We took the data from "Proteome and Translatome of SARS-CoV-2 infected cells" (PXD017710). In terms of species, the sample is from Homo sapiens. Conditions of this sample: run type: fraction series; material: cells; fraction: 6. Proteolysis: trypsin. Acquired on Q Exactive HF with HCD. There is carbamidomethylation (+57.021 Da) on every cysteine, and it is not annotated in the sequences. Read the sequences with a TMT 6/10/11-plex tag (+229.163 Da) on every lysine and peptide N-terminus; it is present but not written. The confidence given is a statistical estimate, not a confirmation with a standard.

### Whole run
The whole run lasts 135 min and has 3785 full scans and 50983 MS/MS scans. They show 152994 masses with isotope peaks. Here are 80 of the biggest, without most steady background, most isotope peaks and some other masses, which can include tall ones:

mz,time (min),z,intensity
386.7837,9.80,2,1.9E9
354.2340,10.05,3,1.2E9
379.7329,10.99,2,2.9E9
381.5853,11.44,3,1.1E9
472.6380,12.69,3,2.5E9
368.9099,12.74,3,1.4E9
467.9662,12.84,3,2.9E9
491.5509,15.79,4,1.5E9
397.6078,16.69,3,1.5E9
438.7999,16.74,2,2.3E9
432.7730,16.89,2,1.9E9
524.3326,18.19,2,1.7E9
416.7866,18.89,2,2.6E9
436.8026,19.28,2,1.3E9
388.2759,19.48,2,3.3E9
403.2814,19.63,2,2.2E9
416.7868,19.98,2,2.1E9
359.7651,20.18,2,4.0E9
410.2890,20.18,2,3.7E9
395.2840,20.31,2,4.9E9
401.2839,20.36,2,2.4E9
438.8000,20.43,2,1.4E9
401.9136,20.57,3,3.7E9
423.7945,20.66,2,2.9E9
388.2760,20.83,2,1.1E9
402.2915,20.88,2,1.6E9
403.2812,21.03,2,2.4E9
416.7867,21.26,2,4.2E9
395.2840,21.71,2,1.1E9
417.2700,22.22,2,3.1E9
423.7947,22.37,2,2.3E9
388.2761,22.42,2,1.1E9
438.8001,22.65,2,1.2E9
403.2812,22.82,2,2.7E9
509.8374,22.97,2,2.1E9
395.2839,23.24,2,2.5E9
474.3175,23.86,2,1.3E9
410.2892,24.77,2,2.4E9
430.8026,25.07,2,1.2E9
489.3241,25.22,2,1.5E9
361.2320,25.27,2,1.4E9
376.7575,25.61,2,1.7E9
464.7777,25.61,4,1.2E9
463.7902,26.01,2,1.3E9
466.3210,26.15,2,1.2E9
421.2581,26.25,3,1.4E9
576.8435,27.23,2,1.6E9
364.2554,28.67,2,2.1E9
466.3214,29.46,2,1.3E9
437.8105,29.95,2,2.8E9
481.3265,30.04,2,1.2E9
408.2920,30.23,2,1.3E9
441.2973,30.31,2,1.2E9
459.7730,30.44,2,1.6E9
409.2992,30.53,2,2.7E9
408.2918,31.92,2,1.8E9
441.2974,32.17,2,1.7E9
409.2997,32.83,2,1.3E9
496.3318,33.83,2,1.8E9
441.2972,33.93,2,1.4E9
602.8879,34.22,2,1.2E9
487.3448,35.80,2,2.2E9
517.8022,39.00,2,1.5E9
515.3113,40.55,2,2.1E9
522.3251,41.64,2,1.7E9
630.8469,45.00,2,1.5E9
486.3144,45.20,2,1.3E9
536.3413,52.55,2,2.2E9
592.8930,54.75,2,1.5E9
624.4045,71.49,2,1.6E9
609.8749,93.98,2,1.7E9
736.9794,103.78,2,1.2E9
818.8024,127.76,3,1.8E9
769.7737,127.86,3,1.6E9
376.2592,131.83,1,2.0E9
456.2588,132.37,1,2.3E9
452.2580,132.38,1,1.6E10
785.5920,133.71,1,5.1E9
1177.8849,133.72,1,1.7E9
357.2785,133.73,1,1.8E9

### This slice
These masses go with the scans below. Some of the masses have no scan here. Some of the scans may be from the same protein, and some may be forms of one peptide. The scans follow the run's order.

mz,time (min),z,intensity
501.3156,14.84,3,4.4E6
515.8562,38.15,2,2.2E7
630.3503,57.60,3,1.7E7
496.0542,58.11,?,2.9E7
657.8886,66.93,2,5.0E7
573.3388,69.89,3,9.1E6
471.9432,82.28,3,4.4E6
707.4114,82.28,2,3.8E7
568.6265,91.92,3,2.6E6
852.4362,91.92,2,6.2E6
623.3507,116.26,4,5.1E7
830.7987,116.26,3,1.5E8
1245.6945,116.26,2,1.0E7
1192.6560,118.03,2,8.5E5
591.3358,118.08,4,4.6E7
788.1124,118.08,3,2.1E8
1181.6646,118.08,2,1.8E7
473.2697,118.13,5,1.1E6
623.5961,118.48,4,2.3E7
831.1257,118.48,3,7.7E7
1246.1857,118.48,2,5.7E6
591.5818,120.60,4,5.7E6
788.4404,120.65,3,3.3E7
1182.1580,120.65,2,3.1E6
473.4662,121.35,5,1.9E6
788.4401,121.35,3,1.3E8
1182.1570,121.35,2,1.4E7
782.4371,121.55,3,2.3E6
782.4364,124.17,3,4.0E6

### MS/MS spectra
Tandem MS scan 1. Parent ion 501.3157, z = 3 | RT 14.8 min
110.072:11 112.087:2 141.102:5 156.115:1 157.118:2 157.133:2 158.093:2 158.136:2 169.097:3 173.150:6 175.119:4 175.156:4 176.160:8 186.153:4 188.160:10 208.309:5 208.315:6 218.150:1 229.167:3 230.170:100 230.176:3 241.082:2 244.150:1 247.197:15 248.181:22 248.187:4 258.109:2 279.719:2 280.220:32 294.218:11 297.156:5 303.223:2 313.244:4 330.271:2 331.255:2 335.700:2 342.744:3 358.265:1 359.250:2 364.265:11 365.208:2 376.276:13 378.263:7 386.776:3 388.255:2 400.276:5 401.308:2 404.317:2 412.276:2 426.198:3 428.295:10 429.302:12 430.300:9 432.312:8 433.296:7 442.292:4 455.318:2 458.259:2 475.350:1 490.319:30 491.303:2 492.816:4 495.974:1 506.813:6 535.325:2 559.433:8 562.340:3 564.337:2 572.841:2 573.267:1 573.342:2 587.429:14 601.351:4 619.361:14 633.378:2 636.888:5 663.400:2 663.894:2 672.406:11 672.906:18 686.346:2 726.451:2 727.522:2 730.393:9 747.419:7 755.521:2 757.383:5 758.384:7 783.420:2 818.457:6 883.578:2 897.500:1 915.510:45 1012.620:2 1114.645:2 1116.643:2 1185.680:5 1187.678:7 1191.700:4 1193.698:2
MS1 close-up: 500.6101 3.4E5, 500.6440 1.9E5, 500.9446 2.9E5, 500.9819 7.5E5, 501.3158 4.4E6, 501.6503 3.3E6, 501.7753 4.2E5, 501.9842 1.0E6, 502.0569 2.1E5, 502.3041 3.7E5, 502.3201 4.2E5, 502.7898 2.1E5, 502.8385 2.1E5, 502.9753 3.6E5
Best hit: KPAQEGGK (prob. 99%)
Ion assignments: 230.170 is tag ion; 294.218 is b1++; 297.156 is int(PAQ); 342.744 is b2++; 358.265 is y1-H2O; 359.250 is y1-NH3; 365.208 is y5-H2O++; 376.276 is y1; 378.263 is b3++; 426.198 is int(PAQE); 433.296 is y2; 442.292 is b4++; 458.259 is y7++; 490.319 is y3; 506.813 is b5++; 535.325 is b6++; 559.433 is a1; 587.429 is b1; 601.351 is y4-H2O; 619.361 is y4; 727.522 is a3; 730.393 is y5-NH3; 747.419 is y5; 755.521 is b3; 818.457 is y6; 883.578 is b4; 897.500 is y7-H2O; 915.510 is y7; 1012.620 is b5

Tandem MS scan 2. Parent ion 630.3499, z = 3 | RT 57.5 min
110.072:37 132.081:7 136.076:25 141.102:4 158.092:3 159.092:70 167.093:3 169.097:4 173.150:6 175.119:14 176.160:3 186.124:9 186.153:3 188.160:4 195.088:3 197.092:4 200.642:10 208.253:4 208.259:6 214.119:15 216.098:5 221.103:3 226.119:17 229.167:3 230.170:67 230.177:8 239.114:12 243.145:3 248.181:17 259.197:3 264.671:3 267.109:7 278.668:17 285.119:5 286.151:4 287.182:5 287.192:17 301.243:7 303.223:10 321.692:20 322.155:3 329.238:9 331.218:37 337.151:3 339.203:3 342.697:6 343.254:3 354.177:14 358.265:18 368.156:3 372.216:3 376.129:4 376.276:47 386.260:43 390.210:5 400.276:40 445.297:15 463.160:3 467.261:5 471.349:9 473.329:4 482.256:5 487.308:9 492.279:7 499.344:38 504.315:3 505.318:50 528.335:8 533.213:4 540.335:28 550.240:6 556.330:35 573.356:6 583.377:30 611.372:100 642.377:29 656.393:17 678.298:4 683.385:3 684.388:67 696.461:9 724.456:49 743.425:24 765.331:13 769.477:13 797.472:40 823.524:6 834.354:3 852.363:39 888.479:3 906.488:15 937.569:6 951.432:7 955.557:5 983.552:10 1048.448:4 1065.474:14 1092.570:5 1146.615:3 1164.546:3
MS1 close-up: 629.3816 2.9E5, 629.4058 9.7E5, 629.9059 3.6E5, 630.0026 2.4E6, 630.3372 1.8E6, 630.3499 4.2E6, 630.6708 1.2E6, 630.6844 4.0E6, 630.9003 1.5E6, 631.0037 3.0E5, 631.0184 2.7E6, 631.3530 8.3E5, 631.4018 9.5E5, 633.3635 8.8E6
Best hit: TPQQLWYTHEK (prob. 99%)
Ion assignments: 110.072 is imm. H; 136.076 is imm. Y; 159.092 is imm. W; 230.170 is tag ion; 303.223 is a1; 321.692 is y3++; 331.218 is b1; 354.177 is int(PQQ); 358.265 is y1-H2O; 368.156 is int(THE); 372.216 is y4++; 376.276 is y1; 400.276 is a2; 467.261 is int(PQQL); 487.308 is y2-H2O; 505.318 is y2; 528.335 is a3; 556.330 is b3; 642.377 is y3; 656.393 is a4; 684.388 is b4; 743.425 is y4; 769.477 is a5; 797.472 is b5; 888.479 is y5-H2O; 906.488 is y5; 955.557 is a6; 983.552 is b6; 1092.570 is y6; 1146.615 is b7
Another precursor seems to contribute: GVPGAIVNVSSQCSQR, 3+, precursor 630.00. Ions: 175.119 is y1; 386.260 is b2; 390.210 is y3; 540.335 is b4; 550.240 is y4; 611.372 is b5; 678.298 is y5; 724.456 is b6; 765.331 is y6; 823.524 is b7; 852.363 is y7; 937.569 is b8; 951.432 is y8; 1065.474 is y9; 1164.546 is y10

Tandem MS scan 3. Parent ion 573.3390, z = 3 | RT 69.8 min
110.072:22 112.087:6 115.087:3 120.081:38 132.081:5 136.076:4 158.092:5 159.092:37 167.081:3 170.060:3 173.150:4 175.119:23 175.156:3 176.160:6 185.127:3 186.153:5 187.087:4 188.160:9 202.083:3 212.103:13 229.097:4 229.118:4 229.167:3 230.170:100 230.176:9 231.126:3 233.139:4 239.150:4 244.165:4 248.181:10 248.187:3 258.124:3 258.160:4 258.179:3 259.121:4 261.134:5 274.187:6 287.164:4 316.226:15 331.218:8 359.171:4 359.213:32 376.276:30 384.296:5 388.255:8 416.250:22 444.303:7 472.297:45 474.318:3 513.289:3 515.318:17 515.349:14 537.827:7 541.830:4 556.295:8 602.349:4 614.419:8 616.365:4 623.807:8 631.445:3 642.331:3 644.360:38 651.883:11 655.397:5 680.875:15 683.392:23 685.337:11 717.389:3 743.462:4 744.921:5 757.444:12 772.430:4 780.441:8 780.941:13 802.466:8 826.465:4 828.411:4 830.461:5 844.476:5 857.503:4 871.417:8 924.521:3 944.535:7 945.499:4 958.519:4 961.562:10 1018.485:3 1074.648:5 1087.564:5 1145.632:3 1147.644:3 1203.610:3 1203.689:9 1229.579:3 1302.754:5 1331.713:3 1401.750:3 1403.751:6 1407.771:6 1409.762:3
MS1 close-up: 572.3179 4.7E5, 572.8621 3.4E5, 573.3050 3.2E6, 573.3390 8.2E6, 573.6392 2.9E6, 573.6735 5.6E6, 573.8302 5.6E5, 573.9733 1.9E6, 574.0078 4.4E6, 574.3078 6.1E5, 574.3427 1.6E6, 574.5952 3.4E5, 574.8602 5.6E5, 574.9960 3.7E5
Best hit: WVEISNEVRK (prob. 99%)
Ion assignments: 112.087 is imm. R-NH3; 159.092 is imm. W; 230.170 is tag ion; 258.179 is y2-NH3++; 316.226 is y3++; 376.276 is y1; 388.255 is a1; 416.250 is b1; 515.318 is b2; 515.349 is y2-NH3; 537.827 is y7++; 602.349 is y8++; 614.419 is y3-NH3; 616.365 is a3; 631.445 is y3; 644.360 is b3; 651.883 is y9++; 743.462 is y4-NH3; 757.444 is b4; 826.465 is b5-H2O; 844.476 is b5; 857.503 is y5-NH3; 944.535 is y6-NH3; 958.519 is b6; 961.562 is y6; 1074.648 is y7; 1087.564 is b7; 1203.689 is y8; 1302.754 is y9

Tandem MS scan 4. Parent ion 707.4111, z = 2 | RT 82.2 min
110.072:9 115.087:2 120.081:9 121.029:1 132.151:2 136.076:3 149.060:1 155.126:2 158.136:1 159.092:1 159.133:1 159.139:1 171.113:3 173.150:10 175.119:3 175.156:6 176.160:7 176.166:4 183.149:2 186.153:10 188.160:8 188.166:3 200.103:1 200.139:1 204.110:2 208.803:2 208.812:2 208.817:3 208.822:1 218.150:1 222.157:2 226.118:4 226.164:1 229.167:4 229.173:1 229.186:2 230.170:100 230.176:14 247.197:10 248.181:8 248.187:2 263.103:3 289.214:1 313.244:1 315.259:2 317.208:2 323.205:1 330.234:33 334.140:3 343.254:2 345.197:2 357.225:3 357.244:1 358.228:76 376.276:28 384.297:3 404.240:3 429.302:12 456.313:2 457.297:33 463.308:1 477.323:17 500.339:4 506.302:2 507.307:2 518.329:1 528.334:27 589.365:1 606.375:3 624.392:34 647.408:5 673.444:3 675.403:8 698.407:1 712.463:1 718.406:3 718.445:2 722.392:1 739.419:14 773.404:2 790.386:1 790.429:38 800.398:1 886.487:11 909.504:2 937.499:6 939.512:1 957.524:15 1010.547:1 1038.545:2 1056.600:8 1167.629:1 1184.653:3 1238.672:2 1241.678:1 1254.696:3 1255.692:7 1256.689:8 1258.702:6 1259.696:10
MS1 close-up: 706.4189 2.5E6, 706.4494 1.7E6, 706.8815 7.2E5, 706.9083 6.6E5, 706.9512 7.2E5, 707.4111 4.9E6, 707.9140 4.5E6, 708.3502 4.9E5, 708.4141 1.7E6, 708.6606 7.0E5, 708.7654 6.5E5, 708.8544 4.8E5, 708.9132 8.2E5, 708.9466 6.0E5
Best hit: QVAFDFTK (prob. 99%)
Ion assignments: 120.081 is imm. F; 171.113 is int(VA); 230.170 is tag ion; 263.103 is int(FD); 330.234 is a1; 334.140 is int(AFD); 358.228 is b1; 376.276 is y1; 429.302 is a2; 457.297 is b2; 477.323 is y2; 500.339 is a3; 528.334 is b3; 606.375 is y3-H2O; 624.392 is y3; 647.408 is a4; 675.403 is b4; 698.407 is prec-H2O++; 722.392 is y4-NH3; 739.419 is y4; 773.404 is b5-NH3; 790.429 is b5; 886.487 is y5; 909.504 is a6; 937.499 is b6; 939.512 is y6-H2O; 957.524 is y6; 1010.547 is a7; 1038.545 is b7; 1056.600 is y7

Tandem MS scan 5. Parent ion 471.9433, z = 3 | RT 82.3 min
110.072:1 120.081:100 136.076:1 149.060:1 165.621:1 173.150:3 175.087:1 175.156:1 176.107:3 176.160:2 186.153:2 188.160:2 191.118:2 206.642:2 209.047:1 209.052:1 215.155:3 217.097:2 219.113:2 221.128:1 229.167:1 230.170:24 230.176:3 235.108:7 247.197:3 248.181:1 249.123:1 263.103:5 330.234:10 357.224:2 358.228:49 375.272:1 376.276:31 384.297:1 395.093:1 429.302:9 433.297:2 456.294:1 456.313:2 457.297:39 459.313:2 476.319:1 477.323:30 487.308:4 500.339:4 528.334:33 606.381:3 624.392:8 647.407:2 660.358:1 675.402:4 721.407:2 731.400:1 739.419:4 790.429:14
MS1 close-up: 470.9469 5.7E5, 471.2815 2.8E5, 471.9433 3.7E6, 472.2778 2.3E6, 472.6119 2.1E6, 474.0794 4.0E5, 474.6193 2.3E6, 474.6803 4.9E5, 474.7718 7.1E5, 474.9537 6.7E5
Same neutral mass as scan 4, in a different charge state and at about the same time. Recurring here: that scan's b2, b3, b4, b5, y1, y2, y3 and y4.
Best hit: QVAFDFTK (prob. 99%)
Ion assignments: 120.081 is imm. F; 191.118 is int(AF-CO); 219.113 is int(AF); 221.128 is int(FT-CO); 230.170 is tag ion; 235.108 is int(FD-CO); 249.123 is int(FT); 263.103 is int(FD); 330.234 is a1; 358.228 is b1; 376.276 is y1; 429.302 is a2; 457.297 is b2; 459.313 is y2-H2O; 477.323 is y2; 500.339 is a3; 528.334 is b3; 606.381 is y3-H2O; 624.392 is y3; 647.407 is a4; 675.402 is b4; 721.407 is y4-H2O; 739.419 is y4; 790.429 is b5

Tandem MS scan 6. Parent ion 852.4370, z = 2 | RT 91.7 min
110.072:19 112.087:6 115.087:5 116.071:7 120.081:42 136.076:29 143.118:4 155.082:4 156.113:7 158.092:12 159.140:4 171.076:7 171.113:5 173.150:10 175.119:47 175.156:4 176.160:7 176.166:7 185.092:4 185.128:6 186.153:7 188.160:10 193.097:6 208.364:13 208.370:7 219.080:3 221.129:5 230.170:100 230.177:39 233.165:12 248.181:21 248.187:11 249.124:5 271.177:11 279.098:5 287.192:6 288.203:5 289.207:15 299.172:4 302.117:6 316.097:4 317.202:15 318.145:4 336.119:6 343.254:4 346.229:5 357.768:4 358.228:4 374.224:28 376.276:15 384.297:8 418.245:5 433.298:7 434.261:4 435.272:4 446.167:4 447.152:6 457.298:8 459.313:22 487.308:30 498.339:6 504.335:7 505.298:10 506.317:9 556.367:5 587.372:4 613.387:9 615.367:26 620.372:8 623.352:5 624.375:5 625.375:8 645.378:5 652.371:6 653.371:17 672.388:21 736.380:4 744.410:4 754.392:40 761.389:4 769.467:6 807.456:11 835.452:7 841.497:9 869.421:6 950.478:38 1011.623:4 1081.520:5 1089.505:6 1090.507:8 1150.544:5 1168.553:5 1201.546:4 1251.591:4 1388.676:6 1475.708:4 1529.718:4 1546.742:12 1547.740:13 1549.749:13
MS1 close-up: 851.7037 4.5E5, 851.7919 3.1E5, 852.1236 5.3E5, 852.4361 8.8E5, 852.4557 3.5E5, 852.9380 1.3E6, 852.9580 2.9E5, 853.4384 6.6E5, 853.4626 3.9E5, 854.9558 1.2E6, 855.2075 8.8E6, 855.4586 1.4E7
Best hit: SGLQGYDMSTFIR (prob. 99%)
Ion assignments: 112.087 is imm. R-NH3; 120.081 is imm. F; 136.076 is imm. Y; 143.118 is int(GL-CO); 158.092 is y1-NH3; 171.113 is int(GL); 175.119 is y1; 219.080 is int(MS); 221.129 is int(TF-CO); 230.170 is tag ion; 249.124 is int(TF); 271.177 is y2-NH3; 279.098 is int(YD); 288.203 is y2; 289.207 is a1; 299.172 is int(GLQ); 317.202 is b1; 336.119 is int(GYD); 346.229 is a2; 374.224 is b2; 418.245 is y3-NH3; 435.272 is y3; 459.313 is a3; 487.308 is b3; 587.372 is a4; 615.367 is b4; 623.352 is y5; 672.388 is b5; 736.380 is y6-H2O; 754.392 is y6; 807.456 is a6; 835.452 is b6; 869.421 is y7; 950.478 is b7; 1081.520 is b8; 1089.505 is y9; 1090.507 is y9 13C; 1150.544 is b9-H2O; 1168.553 is b9; 1251.591 is b10-H2O

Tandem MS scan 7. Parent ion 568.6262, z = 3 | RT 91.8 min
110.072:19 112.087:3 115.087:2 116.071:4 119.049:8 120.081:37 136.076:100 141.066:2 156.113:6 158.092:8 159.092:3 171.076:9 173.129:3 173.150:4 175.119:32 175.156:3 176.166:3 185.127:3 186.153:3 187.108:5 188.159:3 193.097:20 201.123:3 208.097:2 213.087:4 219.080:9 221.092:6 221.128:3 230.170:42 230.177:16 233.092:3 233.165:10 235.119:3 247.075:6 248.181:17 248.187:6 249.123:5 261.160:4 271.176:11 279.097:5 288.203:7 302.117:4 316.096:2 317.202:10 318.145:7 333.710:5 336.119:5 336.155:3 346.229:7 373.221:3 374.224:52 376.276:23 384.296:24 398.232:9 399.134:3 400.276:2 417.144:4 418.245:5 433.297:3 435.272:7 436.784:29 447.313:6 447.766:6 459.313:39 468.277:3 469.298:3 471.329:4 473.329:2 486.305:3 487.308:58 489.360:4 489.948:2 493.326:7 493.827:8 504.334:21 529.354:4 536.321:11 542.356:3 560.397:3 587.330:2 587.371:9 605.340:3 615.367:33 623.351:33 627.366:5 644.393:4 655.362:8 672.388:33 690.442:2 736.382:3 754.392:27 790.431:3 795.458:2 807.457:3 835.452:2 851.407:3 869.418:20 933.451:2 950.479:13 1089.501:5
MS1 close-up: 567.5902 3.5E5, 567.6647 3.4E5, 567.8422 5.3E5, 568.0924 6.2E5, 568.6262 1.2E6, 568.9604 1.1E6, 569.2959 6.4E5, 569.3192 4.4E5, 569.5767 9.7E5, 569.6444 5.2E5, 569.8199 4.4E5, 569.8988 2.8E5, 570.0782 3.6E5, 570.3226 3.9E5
The same neutral mass as scan 6, in a different charge state and at about the same time. Recurring here: that scan's b7, y1, y2, y3, y5, y6, y7 and y9.
Best hit: SGLQGYDMSTFIR (prob. 99%)
Ion assignments: 112.087 is imm. R-NH3; 120.081 is imm. F; 136.076 is imm. Y; 158.092 is y1-NH3; 175.119 is y1; 193.097 is int(GY-CO); 219.080 is int(MS); 221.092 is int(GY); 221.128 is int(TF-CO); 230.170 is tag ion; 233.165 is int(FI-CO); 247.075 is int(DM); 249.123 is int(TF); 261.160 is int(FI); 271.176 is y2-NH3; 279.097 is int(YD); 288.203 is y2; 317.202 is b1; 318.145 is int(STF-H2O); 336.119 is int(GYD); 336.155 is int(STF); 346.229 is a2; 374.224 is b2; 418.245 is y3-NH3; 435.272 is y3; 459.313 is a3; 469.298 is b3-H2O; 487.308 is b3; 536.321 is y4; 587.371 is a4; 605.340 is y5-H2O; 615.367 is b4; 623.351 is y5; 644.393 is a5; 655.362 is b5-NH3; 672.388 is b5; 736.382 is y6-H2O; 754.392 is y6; 807.457 is a6; 835.452 is b6; 851.407 is y7-H2O; 869.418 is y7; 933.451 is b7-NH3; 950.479 is b7; 1089.501 is y9

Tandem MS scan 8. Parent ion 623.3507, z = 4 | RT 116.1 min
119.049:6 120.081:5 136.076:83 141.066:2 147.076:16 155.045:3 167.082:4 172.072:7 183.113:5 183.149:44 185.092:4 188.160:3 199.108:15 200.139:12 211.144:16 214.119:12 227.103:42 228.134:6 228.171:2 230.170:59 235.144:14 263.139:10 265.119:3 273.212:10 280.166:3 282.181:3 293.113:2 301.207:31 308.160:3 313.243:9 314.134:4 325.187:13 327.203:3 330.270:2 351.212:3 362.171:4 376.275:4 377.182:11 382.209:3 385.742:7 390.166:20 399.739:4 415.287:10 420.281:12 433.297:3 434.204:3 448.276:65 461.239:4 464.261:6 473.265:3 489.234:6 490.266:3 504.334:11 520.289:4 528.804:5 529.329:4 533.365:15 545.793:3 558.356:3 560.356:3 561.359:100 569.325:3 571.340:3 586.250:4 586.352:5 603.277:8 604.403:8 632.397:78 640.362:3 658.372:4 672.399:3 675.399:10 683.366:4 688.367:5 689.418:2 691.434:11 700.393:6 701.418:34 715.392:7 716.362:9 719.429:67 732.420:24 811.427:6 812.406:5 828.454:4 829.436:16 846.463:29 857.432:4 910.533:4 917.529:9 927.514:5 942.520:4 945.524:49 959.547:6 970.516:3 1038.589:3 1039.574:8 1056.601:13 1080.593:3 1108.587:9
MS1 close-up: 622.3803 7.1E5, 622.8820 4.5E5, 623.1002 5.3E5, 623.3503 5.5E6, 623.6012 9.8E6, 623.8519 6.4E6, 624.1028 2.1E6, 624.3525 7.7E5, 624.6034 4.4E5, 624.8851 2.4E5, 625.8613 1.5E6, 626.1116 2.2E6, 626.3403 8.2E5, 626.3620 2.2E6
Best hit: AFLASPEYVNLPINGNGKQ (prob. 99%)
Ion assignments: 120.081 is imm. F; 136.076 is imm. Y; 147.076 is y1; 167.082 is int(SP-H2O); 172.072 is int(NG); 183.149 is int(LP-CO); 185.092 is int(SP); 199.108 is int(PE-CO); 200.139 is int(NL-CO); 211.144 is int(LP); 214.119 is int(VN); 227.103 is int(PE); 228.134 is int(NL); 230.170 is tag ion; 235.144 is int(YV-CO); 263.139 is int(YV); 265.119 is int(EY-CO); 273.212 is a1; 293.113 is int(EY); 301.207 is b1; 314.134 is int(SPE); 325.187 is int(NLP); 327.203 is int(VNL); 377.182 is int(YVN); 382.209 is int(PING); 390.166 is int(PEY); 415.287 is int(GK); 420.281 is a2; 448.276 is b2; 489.234 is int(PEYV); 490.266 is int(YVNL); 504.334 is y2; 520.289 is y8-NH3++; 528.804 is y8++; 529.329 is int(NGK); 533.365 is a3; 561.359 is b3; 586.352 is int(GNGK); 603.277 is int(PEYVN); 604.403 is a4; 632.397 is b4; 658.372 is y4-NH3; 675.399 is y4; 691.434 is a5; 701.418 is b5-H2O; 715.392 is y5-NH3; 716.362 is int(PEYVNL); 719.429 is b5; 732.420 is y5; 829.436 is y6-NH3; 846.463 is y6; 917.529 is a7; 927.514 is b7-H2O; 942.520 is y7-NH3; 945.524 is b7; 959.547 is y7; 1039.574 is y8-NH3; 1056.601 is y8; 1080.593 is a8; 1108.587 is b8

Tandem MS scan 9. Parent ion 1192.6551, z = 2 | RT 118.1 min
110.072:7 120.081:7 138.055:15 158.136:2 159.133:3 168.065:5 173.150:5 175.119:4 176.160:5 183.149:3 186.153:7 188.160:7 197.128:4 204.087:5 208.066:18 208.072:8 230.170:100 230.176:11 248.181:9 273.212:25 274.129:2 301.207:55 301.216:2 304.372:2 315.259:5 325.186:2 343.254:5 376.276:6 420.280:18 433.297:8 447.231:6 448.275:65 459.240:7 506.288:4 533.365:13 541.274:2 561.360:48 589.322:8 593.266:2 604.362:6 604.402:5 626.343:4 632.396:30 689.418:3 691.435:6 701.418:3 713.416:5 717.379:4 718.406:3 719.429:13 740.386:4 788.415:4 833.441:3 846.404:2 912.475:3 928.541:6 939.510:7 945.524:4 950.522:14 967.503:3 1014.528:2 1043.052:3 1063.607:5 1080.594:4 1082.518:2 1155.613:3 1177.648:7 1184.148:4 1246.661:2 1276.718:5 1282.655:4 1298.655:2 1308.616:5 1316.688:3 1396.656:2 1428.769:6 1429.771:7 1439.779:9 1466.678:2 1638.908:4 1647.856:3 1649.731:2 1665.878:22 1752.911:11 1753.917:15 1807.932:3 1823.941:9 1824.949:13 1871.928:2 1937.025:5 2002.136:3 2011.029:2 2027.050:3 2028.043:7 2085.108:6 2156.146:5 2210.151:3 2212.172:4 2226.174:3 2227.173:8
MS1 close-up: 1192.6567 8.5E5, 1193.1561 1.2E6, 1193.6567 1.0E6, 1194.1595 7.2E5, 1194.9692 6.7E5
Best hit: unidentified

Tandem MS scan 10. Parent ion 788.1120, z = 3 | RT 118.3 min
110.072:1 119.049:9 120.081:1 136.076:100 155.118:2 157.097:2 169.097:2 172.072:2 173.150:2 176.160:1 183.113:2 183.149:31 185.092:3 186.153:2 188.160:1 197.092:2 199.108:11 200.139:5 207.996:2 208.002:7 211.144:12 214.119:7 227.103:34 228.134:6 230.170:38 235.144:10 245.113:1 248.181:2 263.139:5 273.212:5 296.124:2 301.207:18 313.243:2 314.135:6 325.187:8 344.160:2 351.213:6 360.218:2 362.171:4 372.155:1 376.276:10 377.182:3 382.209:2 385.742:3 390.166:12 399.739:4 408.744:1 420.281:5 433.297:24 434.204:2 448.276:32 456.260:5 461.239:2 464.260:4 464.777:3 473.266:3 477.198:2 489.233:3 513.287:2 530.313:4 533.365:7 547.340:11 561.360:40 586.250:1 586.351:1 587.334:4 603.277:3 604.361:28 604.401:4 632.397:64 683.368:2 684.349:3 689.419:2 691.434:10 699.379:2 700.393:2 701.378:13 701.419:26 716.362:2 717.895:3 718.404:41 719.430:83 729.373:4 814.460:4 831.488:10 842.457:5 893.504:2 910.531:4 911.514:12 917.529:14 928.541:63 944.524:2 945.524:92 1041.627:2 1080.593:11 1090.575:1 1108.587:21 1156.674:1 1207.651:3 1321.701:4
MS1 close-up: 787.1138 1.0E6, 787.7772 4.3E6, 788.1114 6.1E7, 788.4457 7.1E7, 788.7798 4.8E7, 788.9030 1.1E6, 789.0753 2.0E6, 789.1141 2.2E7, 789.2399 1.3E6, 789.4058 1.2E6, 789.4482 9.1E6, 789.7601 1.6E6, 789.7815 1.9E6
Relative to scan 8, the neutral mass is about 128.06 Da lighter. Recurring here: scan 8's b1, b2, b3, b4, b5, b7 and b8. Moved by the same mass: scan 8's y2 to 376.276 (y1 here), y4 to 547.340 (y3 here), y5 to 604.361 (y4 here), y6 to 718.404 (y5 here), y7 to 831.488 (y6 here).
Best hit: AFLASPEYVNLPINGNGK (prob. 99%)
Ion assignments: 120.081 is imm. F; 136.076 is imm. Y; 157.097 is int(SP-CO); 172.072 is int(NG); 183.149 is int(LP-CO); 185.092 is int(SP); 199.108 is int(PE-CO); 200.139 is int(NL-CO); 211.144 is int(LP); 214.119 is int(VN); 227.103 is int(PE); 228.134 is int(NL); 230.170 is tag ion; 235.144 is int(YV-CO); 263.139 is int(YV); 273.212 is a1; 296.124 is int(SPE-H2O); 301.207 is b1; 314.135 is int(SPE); 325.187 is int(NLP); 372.155 is int(PEY-H2O); 376.276 is y1; 377.182 is int(YVN); 382.209 is int(PING); 390.166 is int(PEY); 420.281 is a2; 433.297 is y2; 448.276 is b2; 456.260 is y7-NH3++; 464.777 is y7++; 477.198 is int(SPEY); 489.233 is int(PEYV); 530.313 is y3-NH3; 533.365 is a3; 547.340 is y3; 561.360 is b3; 586.351 is y4-H2O; 587.334 is y4-NH3; 603.277 is int(PEYVN); 604.361 is y4; 604.401 is a4; 632.397 is b4; 691.434 is a5; 701.378 is y5-NH3; 701.419 is b5-H2O; 716.362 is int(PEYVNL); 718.404 is y5; 719.430 is b5; 814.460 is y6-NH3; 831.488 is y6; 911.514 is y7-NH3; 917.529 is a7; 928.541 is y7; 945.524 is b7; 1041.627 is y8; 1080.593 is a8; 1090.575 is b8-H2O; 1108.587 is b8; 1207.651 is b9; 1321.701 is b10

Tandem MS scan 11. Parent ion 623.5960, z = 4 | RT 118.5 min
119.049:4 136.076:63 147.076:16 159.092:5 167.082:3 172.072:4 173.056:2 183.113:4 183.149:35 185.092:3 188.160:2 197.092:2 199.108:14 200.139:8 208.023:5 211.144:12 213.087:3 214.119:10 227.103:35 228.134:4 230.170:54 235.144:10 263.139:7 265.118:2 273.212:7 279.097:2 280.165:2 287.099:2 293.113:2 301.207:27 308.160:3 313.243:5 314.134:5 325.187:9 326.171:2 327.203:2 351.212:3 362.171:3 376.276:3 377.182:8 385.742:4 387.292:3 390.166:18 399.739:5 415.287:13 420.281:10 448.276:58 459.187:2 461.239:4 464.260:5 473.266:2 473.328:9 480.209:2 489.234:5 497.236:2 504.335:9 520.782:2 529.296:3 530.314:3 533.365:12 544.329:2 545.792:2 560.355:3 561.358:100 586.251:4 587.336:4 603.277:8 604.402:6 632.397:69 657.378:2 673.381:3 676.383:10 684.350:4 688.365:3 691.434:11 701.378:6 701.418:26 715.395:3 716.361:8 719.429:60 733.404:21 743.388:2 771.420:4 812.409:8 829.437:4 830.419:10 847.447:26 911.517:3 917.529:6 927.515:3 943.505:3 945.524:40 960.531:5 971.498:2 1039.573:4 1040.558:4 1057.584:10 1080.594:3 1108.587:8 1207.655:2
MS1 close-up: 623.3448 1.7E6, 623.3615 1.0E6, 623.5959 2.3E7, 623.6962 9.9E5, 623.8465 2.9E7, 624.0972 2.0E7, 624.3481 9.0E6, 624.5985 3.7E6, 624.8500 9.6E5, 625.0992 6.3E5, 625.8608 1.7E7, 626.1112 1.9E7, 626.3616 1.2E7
Relative to scan 8, the neutral mass is about 0.98 Da heavier. Shared peaks include that scan's b2, b3, b4, b5, b7, b8, y1 and y2. Shifted by that mass: scan 8's y4 to 676.383, y5 to 733.404, y6 to 847.447, y7 to 960.531, y8 to 1057.584.
Best hit: AFLASPEYVNLPINGN[+0.9840]GKQ (prob. 98%)
Ion assignments: 136.076 is imm. Y; 147.076 is y1; 167.082 is int(SP-H2O); 172.072 is int(NG); 173.056 is int(GN[+0.9840]); 183.149 is int(LP-CO); 185.092 is int(SP); 199.108 is int(PE-CO); 200.139 is int(NL-CO); 211.144 is int(LP); 214.119 is int(VN); 227.103 is int(PE); 228.134 is int(NL); 230.170 is tag ion; 235.144 is int(YV-CO); 263.139 is int(YV); 265.118 is int(EY-CO); 273.212 is a1; 287.099 is int(NGN[+0.9840]); 293.113 is int(EY); 301.207 is b1; 314.134 is int(SPE); 325.187 is int(NLP); 327.203 is int(VNL); 377.182 is int(YVN); 387.292 is int(GK-CO); 390.166 is int(PEY); 415.287 is int(GK); 420.281 is a2; 448.276 is b2; 489.234 is int(PEYV); 497.236 is int(PINGN[+0.9840]); 504.335 is y2; 520.782 is y8-NH3++; 529.296 is y8++; 530.314 is int(N[+0.9840]GK); 533.365 is a3; 544.329 is y3-NH3; 561.358 is b3; 587.336 is int(GN[+0.9840]GK); 603.277 is int(PEYVN); 604.402 is a4; 632.397 is b4; 676.383 is y4; 691.434 is a5; 701.418 is b5-H2O; 716.361 is int(PEYVNL); 719.429 is b5; 733.404 is y5; 829.437 is y13-H2O++; 830.419 is y6-NH3; 847.447 is y6; 917.529 is a7; 927.515 is b7-H2O; 943.505 is y7-NH3; 945.524 is b7; 960.531 is y7; 1040.558 is y8-NH3; 1057.584 is y8; 1080.594 is a8; 1108.587 is b8; 1207.655 is b9

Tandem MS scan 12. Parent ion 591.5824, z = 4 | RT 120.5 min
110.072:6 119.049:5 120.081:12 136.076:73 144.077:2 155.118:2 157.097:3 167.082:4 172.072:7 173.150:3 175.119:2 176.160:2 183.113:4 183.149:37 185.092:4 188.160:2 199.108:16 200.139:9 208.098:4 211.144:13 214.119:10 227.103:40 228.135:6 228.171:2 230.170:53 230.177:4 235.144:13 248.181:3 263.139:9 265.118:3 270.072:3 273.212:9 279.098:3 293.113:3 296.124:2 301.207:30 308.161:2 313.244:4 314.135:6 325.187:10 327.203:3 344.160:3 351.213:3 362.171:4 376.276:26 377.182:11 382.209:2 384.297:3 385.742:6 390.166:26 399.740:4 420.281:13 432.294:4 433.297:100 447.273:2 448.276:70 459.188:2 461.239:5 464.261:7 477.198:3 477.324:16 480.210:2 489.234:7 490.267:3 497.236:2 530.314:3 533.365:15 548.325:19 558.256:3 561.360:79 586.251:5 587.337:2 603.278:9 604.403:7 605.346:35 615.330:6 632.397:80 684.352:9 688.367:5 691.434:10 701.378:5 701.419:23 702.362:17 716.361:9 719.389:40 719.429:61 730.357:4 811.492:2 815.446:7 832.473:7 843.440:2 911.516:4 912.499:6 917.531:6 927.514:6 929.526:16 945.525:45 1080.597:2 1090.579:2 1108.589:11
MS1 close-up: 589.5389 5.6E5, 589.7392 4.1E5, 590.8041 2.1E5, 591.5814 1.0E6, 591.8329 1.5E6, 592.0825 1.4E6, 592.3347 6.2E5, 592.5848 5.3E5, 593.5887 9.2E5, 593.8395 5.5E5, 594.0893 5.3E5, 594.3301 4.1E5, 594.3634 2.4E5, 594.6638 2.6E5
Compared with scan 10, the neutral mass is about 0.99 Da heavier. The peaks in common include scan 10's b2, b3, b4, b5, b7, b8, y1 and y2. Moved by the same mass: scan 10's y3 to 548.325, y4 to 605.346, y5 to 719.389, y6 to 832.473, y7 to 929.526.
Best hit: AFLASPEYVNLPINGN[+0.9840]GK (prob. 99%)
Ion assignments: 120.081 is imm. F; 136.076 is imm. Y; 144.077 is int(NG-CO); 157.097 is int(SP-CO); 167.082 is int(SP-H2O); 172.072 is int(NG); 183.149 is int(LP-CO); 185.092 is int(SP); 199.108 is int(PE-CO); 200.139 is int(NL-CO); 211.144 is int(LP); 214.119 is int(VN); 227.103 is int(PE); 228.135 is int(NL); 230.170 is tag ion; 235.144 is int(YV-CO); 263.139 is int(YV); 265.118 is int(EY-CO); 273.212 is a1; 293.113 is int(EY); 296.124 is int(SPE-H2O); 301.207 is b1; 314.135 is int(SPE); 325.187 is int(NLP); 327.203 is int(VNL); 376.276 is y1; 377.182 is int(YVN); 382.209 is int(PING); 390.166 is int(PEY); 420.281 is a2; 433.297 is y2; 448.276 is b2; 477.198 is int(SPEY); 489.234 is int(PEYV); 490.267 is int(YVNL); 497.236 is int(PINGN[+0.9840]); 530.314 is y3-H2O; 533.365 is a3; 548.325 is y3; 561.360 is b3; 587.337 is y4-H2O; 603.278 is int(PEYVN); 604.403 is a4; 605.346 is y4; 632.397 is b4; 691.434 is a5; 701.378 is y11-NH3++; 701.419 is b5-H2O; 702.362 is y5-NH3; 716.361 is int(PEYVNL); 719.389 is y5; 719.429 is b5; 815.446 is y6-NH3; 832.473 is y6; 912.499 is y7-NH3; 917.531 is a7; 927.514 is b7-H2O; 929.526 is y7; 945.525 is b7; 1080.597 is a8; 1090.579 is b8-H2O; 1108.589 is b8

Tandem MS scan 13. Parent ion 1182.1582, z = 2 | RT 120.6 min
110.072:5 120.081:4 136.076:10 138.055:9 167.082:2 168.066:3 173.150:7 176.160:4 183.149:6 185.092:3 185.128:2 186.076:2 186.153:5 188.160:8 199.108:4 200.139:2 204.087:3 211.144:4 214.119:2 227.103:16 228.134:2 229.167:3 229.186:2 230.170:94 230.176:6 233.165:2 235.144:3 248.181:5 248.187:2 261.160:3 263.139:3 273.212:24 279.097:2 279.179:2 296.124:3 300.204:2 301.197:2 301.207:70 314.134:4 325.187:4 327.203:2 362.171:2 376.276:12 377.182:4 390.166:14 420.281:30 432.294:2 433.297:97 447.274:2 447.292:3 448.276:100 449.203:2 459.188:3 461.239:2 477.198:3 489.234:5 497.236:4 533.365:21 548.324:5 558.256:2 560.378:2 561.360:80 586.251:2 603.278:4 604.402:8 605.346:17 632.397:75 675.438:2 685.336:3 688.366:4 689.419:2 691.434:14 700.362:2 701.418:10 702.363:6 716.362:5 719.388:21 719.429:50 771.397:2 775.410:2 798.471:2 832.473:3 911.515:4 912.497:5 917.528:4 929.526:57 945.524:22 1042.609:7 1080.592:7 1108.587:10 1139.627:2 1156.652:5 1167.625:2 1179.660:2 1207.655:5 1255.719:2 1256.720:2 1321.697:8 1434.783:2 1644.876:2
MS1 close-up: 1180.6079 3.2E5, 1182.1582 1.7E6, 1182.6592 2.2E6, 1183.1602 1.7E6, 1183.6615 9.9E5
The same neutral mass as scan 12, at another charge and at about the same time. The peaks in common include scan 12's b8, y1, y2, y3, y4, y5, y6 and y7.
Best hit: AFLASPEYVNLPINGN[+0.9840]GK (prob. 99%)
Ion assignments: 120.081 is imm. F; 136.076 is imm. Y; 167.082 is int(SP-H2O); 183.149 is int(LP-CO); 185.092 is int(SP); 185.128 is int(LA); 199.108 is int(PE-CO); 200.139 is int(NL-CO); 211.144 is int(LP); 214.119 is int(VN); 227.103 is int(PE); 228.134 is int(NL); 230.170 is tag ion; 233.165 is int(FL-CO); 235.144 is int(YV-CO); 261.160 is int(FL); 263.139 is int(YV); 273.212 is a1; 296.124 is int(SPE-H2O); 301.207 is b1; 314.134 is int(SPE); 325.187 is int(NLP); 327.203 is int(VNL); 376.276 is y1; 377.182 is int(YVN); 390.166 is int(PEY); 420.281 is a2; 433.297 is y2; 448.276 is b2; 477.198 is int(SPEY); 489.234 is int(PEYV); 497.236 is int(PINGN[+0.9840]); 533.365 is a3; 548.324 is y3; 561.360 is b3; 603.278 is int(PEYVN); 604.402 is a4; 605.346 is y4; 632.397 is b4; 691.434 is a5; 701.418 is b5-H2O; 702.363 is y5-NH3; 716.362 is int(PEYVNL); 719.388 is y5; 719.429 is b5; 798.471 is b6-H2O; 832.473 is y6; 912.497 is y7-NH3; 917.528 is a7; 929.526 is y7; 945.524 is b7; 1042.609 is y8; 1080.592 is a8; 1108.587 is b8; 1139.627 is y9-NH3; 1156.652 is y9; 1179.660 is a9; 1207.655 is b9; 1255.719 is y10; 1256.720 is y10 13C; 1321.697 is b10; 1434.783 is b11; 1644.876 is y13

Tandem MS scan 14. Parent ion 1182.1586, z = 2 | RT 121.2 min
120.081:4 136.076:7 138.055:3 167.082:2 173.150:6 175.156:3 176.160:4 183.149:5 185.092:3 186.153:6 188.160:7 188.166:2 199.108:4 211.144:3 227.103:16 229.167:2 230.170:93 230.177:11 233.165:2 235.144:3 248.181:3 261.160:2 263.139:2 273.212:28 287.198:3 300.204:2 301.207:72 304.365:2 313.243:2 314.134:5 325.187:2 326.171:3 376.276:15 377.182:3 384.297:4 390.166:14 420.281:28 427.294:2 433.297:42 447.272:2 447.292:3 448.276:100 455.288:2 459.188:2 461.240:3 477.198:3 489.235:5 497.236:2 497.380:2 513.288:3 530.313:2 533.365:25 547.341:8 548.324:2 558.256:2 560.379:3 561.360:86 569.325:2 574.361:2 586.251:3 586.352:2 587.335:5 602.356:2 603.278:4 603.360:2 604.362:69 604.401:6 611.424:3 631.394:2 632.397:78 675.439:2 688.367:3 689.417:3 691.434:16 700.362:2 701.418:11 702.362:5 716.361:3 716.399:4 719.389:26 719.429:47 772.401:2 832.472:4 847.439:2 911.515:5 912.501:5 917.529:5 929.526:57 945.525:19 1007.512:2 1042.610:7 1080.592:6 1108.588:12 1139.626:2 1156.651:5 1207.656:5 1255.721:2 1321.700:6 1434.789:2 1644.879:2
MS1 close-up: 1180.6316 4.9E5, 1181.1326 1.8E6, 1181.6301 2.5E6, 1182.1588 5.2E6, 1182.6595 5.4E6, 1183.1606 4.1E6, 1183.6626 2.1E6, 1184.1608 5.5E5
Same precursor as scan 13. A modification may sit on another residue here, which would move the fragments between the two sites. Shared peaks include scan 13's y2, y5, y6, y7, y8, y9, y10 and y13.
Best hit: AFLASPEYVNLPIN[+0.9840]GNGK (prob. 99%)
Ion assignments: 120.081 is imm. F; 136.076 is imm. Y; 167.082 is int(SP-H2O); 183.149 is int(LP-CO); 185.092 is int(SP); 199.108 is int(PE-CO); 211.144 is int(LP); 227.103 is int(PE); 230.170 is tag ion; 233.165 is int(FL-CO); 235.144 is int(YV-CO); 261.160 is int(FL); 263.139 is int(YV); 273.212 is a1; 301.207 is b1; 314.134 is int(SPE); 325.187 is int(NLP); 326.171 is int(PIN[+0.9840]); 376.276 is y1; 377.182 is int(YVN); 390.166 is int(PEY); 420.281 is a2; 433.297 is y2; 448.276 is b2; 477.198 is int(SPEY); 489.235 is int(PEYV); 497.236 is int(PIN[+0.9840]GN); 530.313 is y3-NH3; 533.365 is a3; 547.341 is y3; 561.360 is b3; 586.352 is y4-H2O; 587.335 is y4-NH3; 603.278 is int(PEYVN); 604.362 is y4; 604.401 is a4; 632.397 is b4; 691.434 is a5; 701.418 is b5-H2O; 702.362 is y5-NH3; 716.361 is int(PEYVNL); 719.389 is y5; 719.429 is b5; 832.472 is y6; 912.501 is y7-NH3; 917.529 is a7; 929.526 is y7; 945.525 is b7; 1042.610 is y8; 1080.592 is a8; 1108.588 is b8; 1139.626 is y9-NH3; 1156.651 is y9; 1207.656 is b9; 1255.721 is y10; 1321.700 is b10; 1434.789 is b11; 1644.879 is y13

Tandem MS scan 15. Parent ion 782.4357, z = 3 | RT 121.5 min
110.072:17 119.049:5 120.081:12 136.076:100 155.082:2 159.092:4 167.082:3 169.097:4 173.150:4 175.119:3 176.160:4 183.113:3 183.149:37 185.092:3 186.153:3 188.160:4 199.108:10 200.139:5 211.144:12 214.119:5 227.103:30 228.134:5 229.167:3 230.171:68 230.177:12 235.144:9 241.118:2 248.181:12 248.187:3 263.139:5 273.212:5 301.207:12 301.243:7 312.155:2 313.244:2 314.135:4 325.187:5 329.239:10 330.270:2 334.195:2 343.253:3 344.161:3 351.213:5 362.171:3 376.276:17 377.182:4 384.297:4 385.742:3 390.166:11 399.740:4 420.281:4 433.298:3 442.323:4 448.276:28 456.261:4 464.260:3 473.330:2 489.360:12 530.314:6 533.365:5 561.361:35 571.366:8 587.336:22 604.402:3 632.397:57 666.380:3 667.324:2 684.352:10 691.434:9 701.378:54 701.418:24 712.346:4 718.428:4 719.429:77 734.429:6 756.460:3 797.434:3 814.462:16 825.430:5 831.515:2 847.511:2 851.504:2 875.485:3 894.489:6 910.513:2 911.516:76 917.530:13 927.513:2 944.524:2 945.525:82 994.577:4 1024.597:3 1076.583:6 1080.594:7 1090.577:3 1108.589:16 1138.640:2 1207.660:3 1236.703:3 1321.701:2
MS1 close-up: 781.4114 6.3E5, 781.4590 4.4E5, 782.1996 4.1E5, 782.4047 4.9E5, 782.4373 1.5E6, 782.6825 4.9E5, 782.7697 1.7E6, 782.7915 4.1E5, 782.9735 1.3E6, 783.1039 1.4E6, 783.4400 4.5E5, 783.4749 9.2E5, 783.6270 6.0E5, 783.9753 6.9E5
Compared with scan 10, the neutral mass is about 17.03 Da lighter. The peaks in common include that scan's b4, b5, b7, b8, b9, b10, y1 and y2. Moved by the same mass: that scan's y3 to 530.314, y4 to 587.336, y5 to 701.378, y6 to 814.462, y7 to 911.516.
Best hit: AFLASPEYVNLPINGN[-17.0265]GK (prob. 70%)
Ion assignments: 120.081 is imm. F; 136.076 is imm. Y; 167.082 is int(SP-H2O); 183.149 is int(LP-CO); 185.092 is int(SP); 199.108 is int(PE-CO); 200.139 is int(NL-CO); 211.144 is int(LP); 214.119 is int(VN); 227.103 is int(PE); 228.134 is int(NL); 230.171 is tag ion; 235.144 is int(YV-CO); 263.139 is int(YV); 273.212 is a1; 301.207 is b1; 314.135 is int(SPE); 325.187 is int(NLP); 376.276 is y1; 377.182 is int(YVN); 390.166 is int(PEY); 420.281 is a2; 433.298 is y2; 448.276 is b2; 456.261 is y7++; 530.314 is y3; 533.365 is a3; 561.361 is b3; 587.336 is y4; 604.402 is a4; 632.397 is b4; 684.352 is y5-NH3; 691.434 is a5; 701.378 is y5; 701.418 is b5-H2O; 719.429 is b5; 797.434 is y6-NH3; 814.462 is y6; 894.489 is y7-NH3; 911.516 is y7; 917.530 is a7; 927.513 is b7-H2O; 945.525 is b7; 1024.597 is y8; 1080.594 is a8; 1090.577 is b8-H2O; 1108.589 is b8; 1138.640 is y9; 1207.660 is b9; 1321.701 is b10

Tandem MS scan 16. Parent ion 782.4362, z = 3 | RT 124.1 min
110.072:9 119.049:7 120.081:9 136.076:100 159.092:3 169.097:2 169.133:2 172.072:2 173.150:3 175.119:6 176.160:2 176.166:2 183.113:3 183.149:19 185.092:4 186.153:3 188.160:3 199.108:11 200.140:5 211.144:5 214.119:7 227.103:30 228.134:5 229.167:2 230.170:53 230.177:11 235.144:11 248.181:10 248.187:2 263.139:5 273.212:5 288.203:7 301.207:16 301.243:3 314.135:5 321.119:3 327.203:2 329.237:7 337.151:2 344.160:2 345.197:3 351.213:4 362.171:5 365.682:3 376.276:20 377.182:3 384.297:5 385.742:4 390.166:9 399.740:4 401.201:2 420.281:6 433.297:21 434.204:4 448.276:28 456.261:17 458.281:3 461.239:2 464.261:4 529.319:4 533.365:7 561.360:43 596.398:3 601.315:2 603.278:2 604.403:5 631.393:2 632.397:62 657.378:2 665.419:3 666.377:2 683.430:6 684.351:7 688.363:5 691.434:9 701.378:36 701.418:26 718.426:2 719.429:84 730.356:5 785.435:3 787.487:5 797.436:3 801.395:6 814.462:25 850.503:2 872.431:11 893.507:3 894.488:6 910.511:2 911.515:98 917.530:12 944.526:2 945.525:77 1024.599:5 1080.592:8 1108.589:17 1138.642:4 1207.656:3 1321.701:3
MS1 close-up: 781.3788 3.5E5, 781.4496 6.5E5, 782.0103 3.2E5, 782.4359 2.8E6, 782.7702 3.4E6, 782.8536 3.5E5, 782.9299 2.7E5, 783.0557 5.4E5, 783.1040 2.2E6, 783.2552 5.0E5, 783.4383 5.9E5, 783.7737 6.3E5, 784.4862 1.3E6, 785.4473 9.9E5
Best hit: AFLASPEYVNLPINGN[-17.0265]GK (prob. 35%); or AFLASPEYVNLPIN[-17.0265]GNGK (prob. 35%)
Ion assignments for the leading candidate: 120.081 is imm. F; 136.076 is imm. Y; 172.072 is int(NG); 183.149 is int(LP-CO); 185.092 is int(SP); 199.108 is int(PE-CO); 200.140 is int(NL-CO); 211.144 is int(LP); 214.119 is int(VN); 227.103 is int(PE); 228.134 is int(NL); 230.170 is tag ion; 235.144 is int(YV-CO); 263.139 is int(YV); 273.212 is a1; 301.207 is b1; 314.135 is int(SPE); 327.203 is int(VNL); 376.276 is y1; 377.182 is int(YVN); 390.166 is int(PEY); 420.281 is a2; 433.297 is y2; 448.276 is b2; 456.261 is y7++; 533.365 is a3; 561.360 is b3; 603.278 is int(PEYVN); 604.403 is a4; 632.397 is b4; 684.351 is y5-NH3; 691.434 is a5; 701.378 is y5; 701.418 is b5-H2O; 719.429 is b5; 797.436 is y6-NH3; 814.462 is y6; 894.488 is y7-NH3; 911.515 is y7; 917.530 is a7; 945.525 is b7; 1024.599 is y8; 1080.592 is a8; 1108.589 is b8; 1138.642 is y9; 1207.656 is b9; 1321.701 is b10

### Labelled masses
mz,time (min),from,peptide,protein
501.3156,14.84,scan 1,KPAQEGGK,UBTF
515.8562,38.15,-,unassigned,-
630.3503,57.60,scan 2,TPQQLWYTHEK,UBTF
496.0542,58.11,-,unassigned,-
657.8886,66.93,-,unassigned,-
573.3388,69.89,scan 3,WVEISNEVRK,UBTF
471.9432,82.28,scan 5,QVAFDFTK,PICALM
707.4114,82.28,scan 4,QVAFDFTK,PICALM
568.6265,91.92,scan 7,SGLQGYDMSTFIR,PICALM
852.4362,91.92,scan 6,SGLQGYDMSTFIR,PICALM
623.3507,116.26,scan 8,AFLASPEYVNLPINGNGKQ,GSTP1
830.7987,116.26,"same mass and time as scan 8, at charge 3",AFLASPEYVNLPINGNGKQ,GSTP1
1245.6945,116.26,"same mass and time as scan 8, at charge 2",AFLASPEYVNLPINGNGKQ,GSTP1
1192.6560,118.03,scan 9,unassigned,-
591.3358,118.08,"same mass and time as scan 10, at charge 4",AFLASPEYVNLPINGNGK,GSTP1
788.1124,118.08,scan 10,AFLASPEYVNLPINGNGK,GSTP1
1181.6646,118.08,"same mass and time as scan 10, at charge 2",AFLASPEYVNLPINGNGK,GSTP1
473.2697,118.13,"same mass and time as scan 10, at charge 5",AFLASPEYVNLPINGNGK,GSTP1
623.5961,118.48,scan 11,AFLASPEYVNLPINGN[+0.9840]GKQ,GSTP1
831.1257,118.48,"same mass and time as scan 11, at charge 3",AFLASPEYVNLPINGN[+0.9840]GKQ,GSTP1
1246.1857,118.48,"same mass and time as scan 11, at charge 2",AFLASPEYVNLPINGN[+0.9840]GKQ,GSTP1
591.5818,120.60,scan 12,AFLASPEYVNLPINGN[+0.9840]GK,GSTP1
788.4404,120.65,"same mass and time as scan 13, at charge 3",AFLASPEYVNLPINGN[+0.9840]GK,GSTP1
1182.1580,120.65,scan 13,AFLASPEYVNLPINGN[+0.9840]GK,GSTP1
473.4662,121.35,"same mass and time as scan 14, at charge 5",AFLASPEYVNLPIN[+0.9840]GNGK,GSTP1
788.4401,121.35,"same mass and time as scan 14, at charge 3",AFLASPEYVNLPIN[+0.9840]GNGK,GSTP1
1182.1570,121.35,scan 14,AFLASPEYVNLPIN[+0.9840]GNGK,GSTP1
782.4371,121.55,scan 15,AFLASPEYVNLPINGN[-17.0265]GK (uncertain),"GSTP1, if the peptide is right"
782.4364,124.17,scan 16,AFLASPEYVNLPINGN[-17.0265]GK (only a guess),"GSTP1, if the peptide is right"

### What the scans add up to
- Scans 1, 2 and 3: 3 peptides of Nucleolar transcription factor 1 (UBTF, P17480). These scans cover residues 72-81, 201-211 and 394-401 of its 764 residues.
- Scans 4, 5, 6 and 7: 2 peptides of Phosphatidylinositol-binding clathrin assembly protein (PICALM, Q13492). These scans cover residues 113-125 and 140-147 of its 652 residues.
- Scans 8, 10, 11, 12, 13 and 14: 2 peptides of Glutathione S-transferase P (GSTP1, P09211). These scans cover residues 192-210 of its 210 residues. Scans 15 and 16 may belong here too.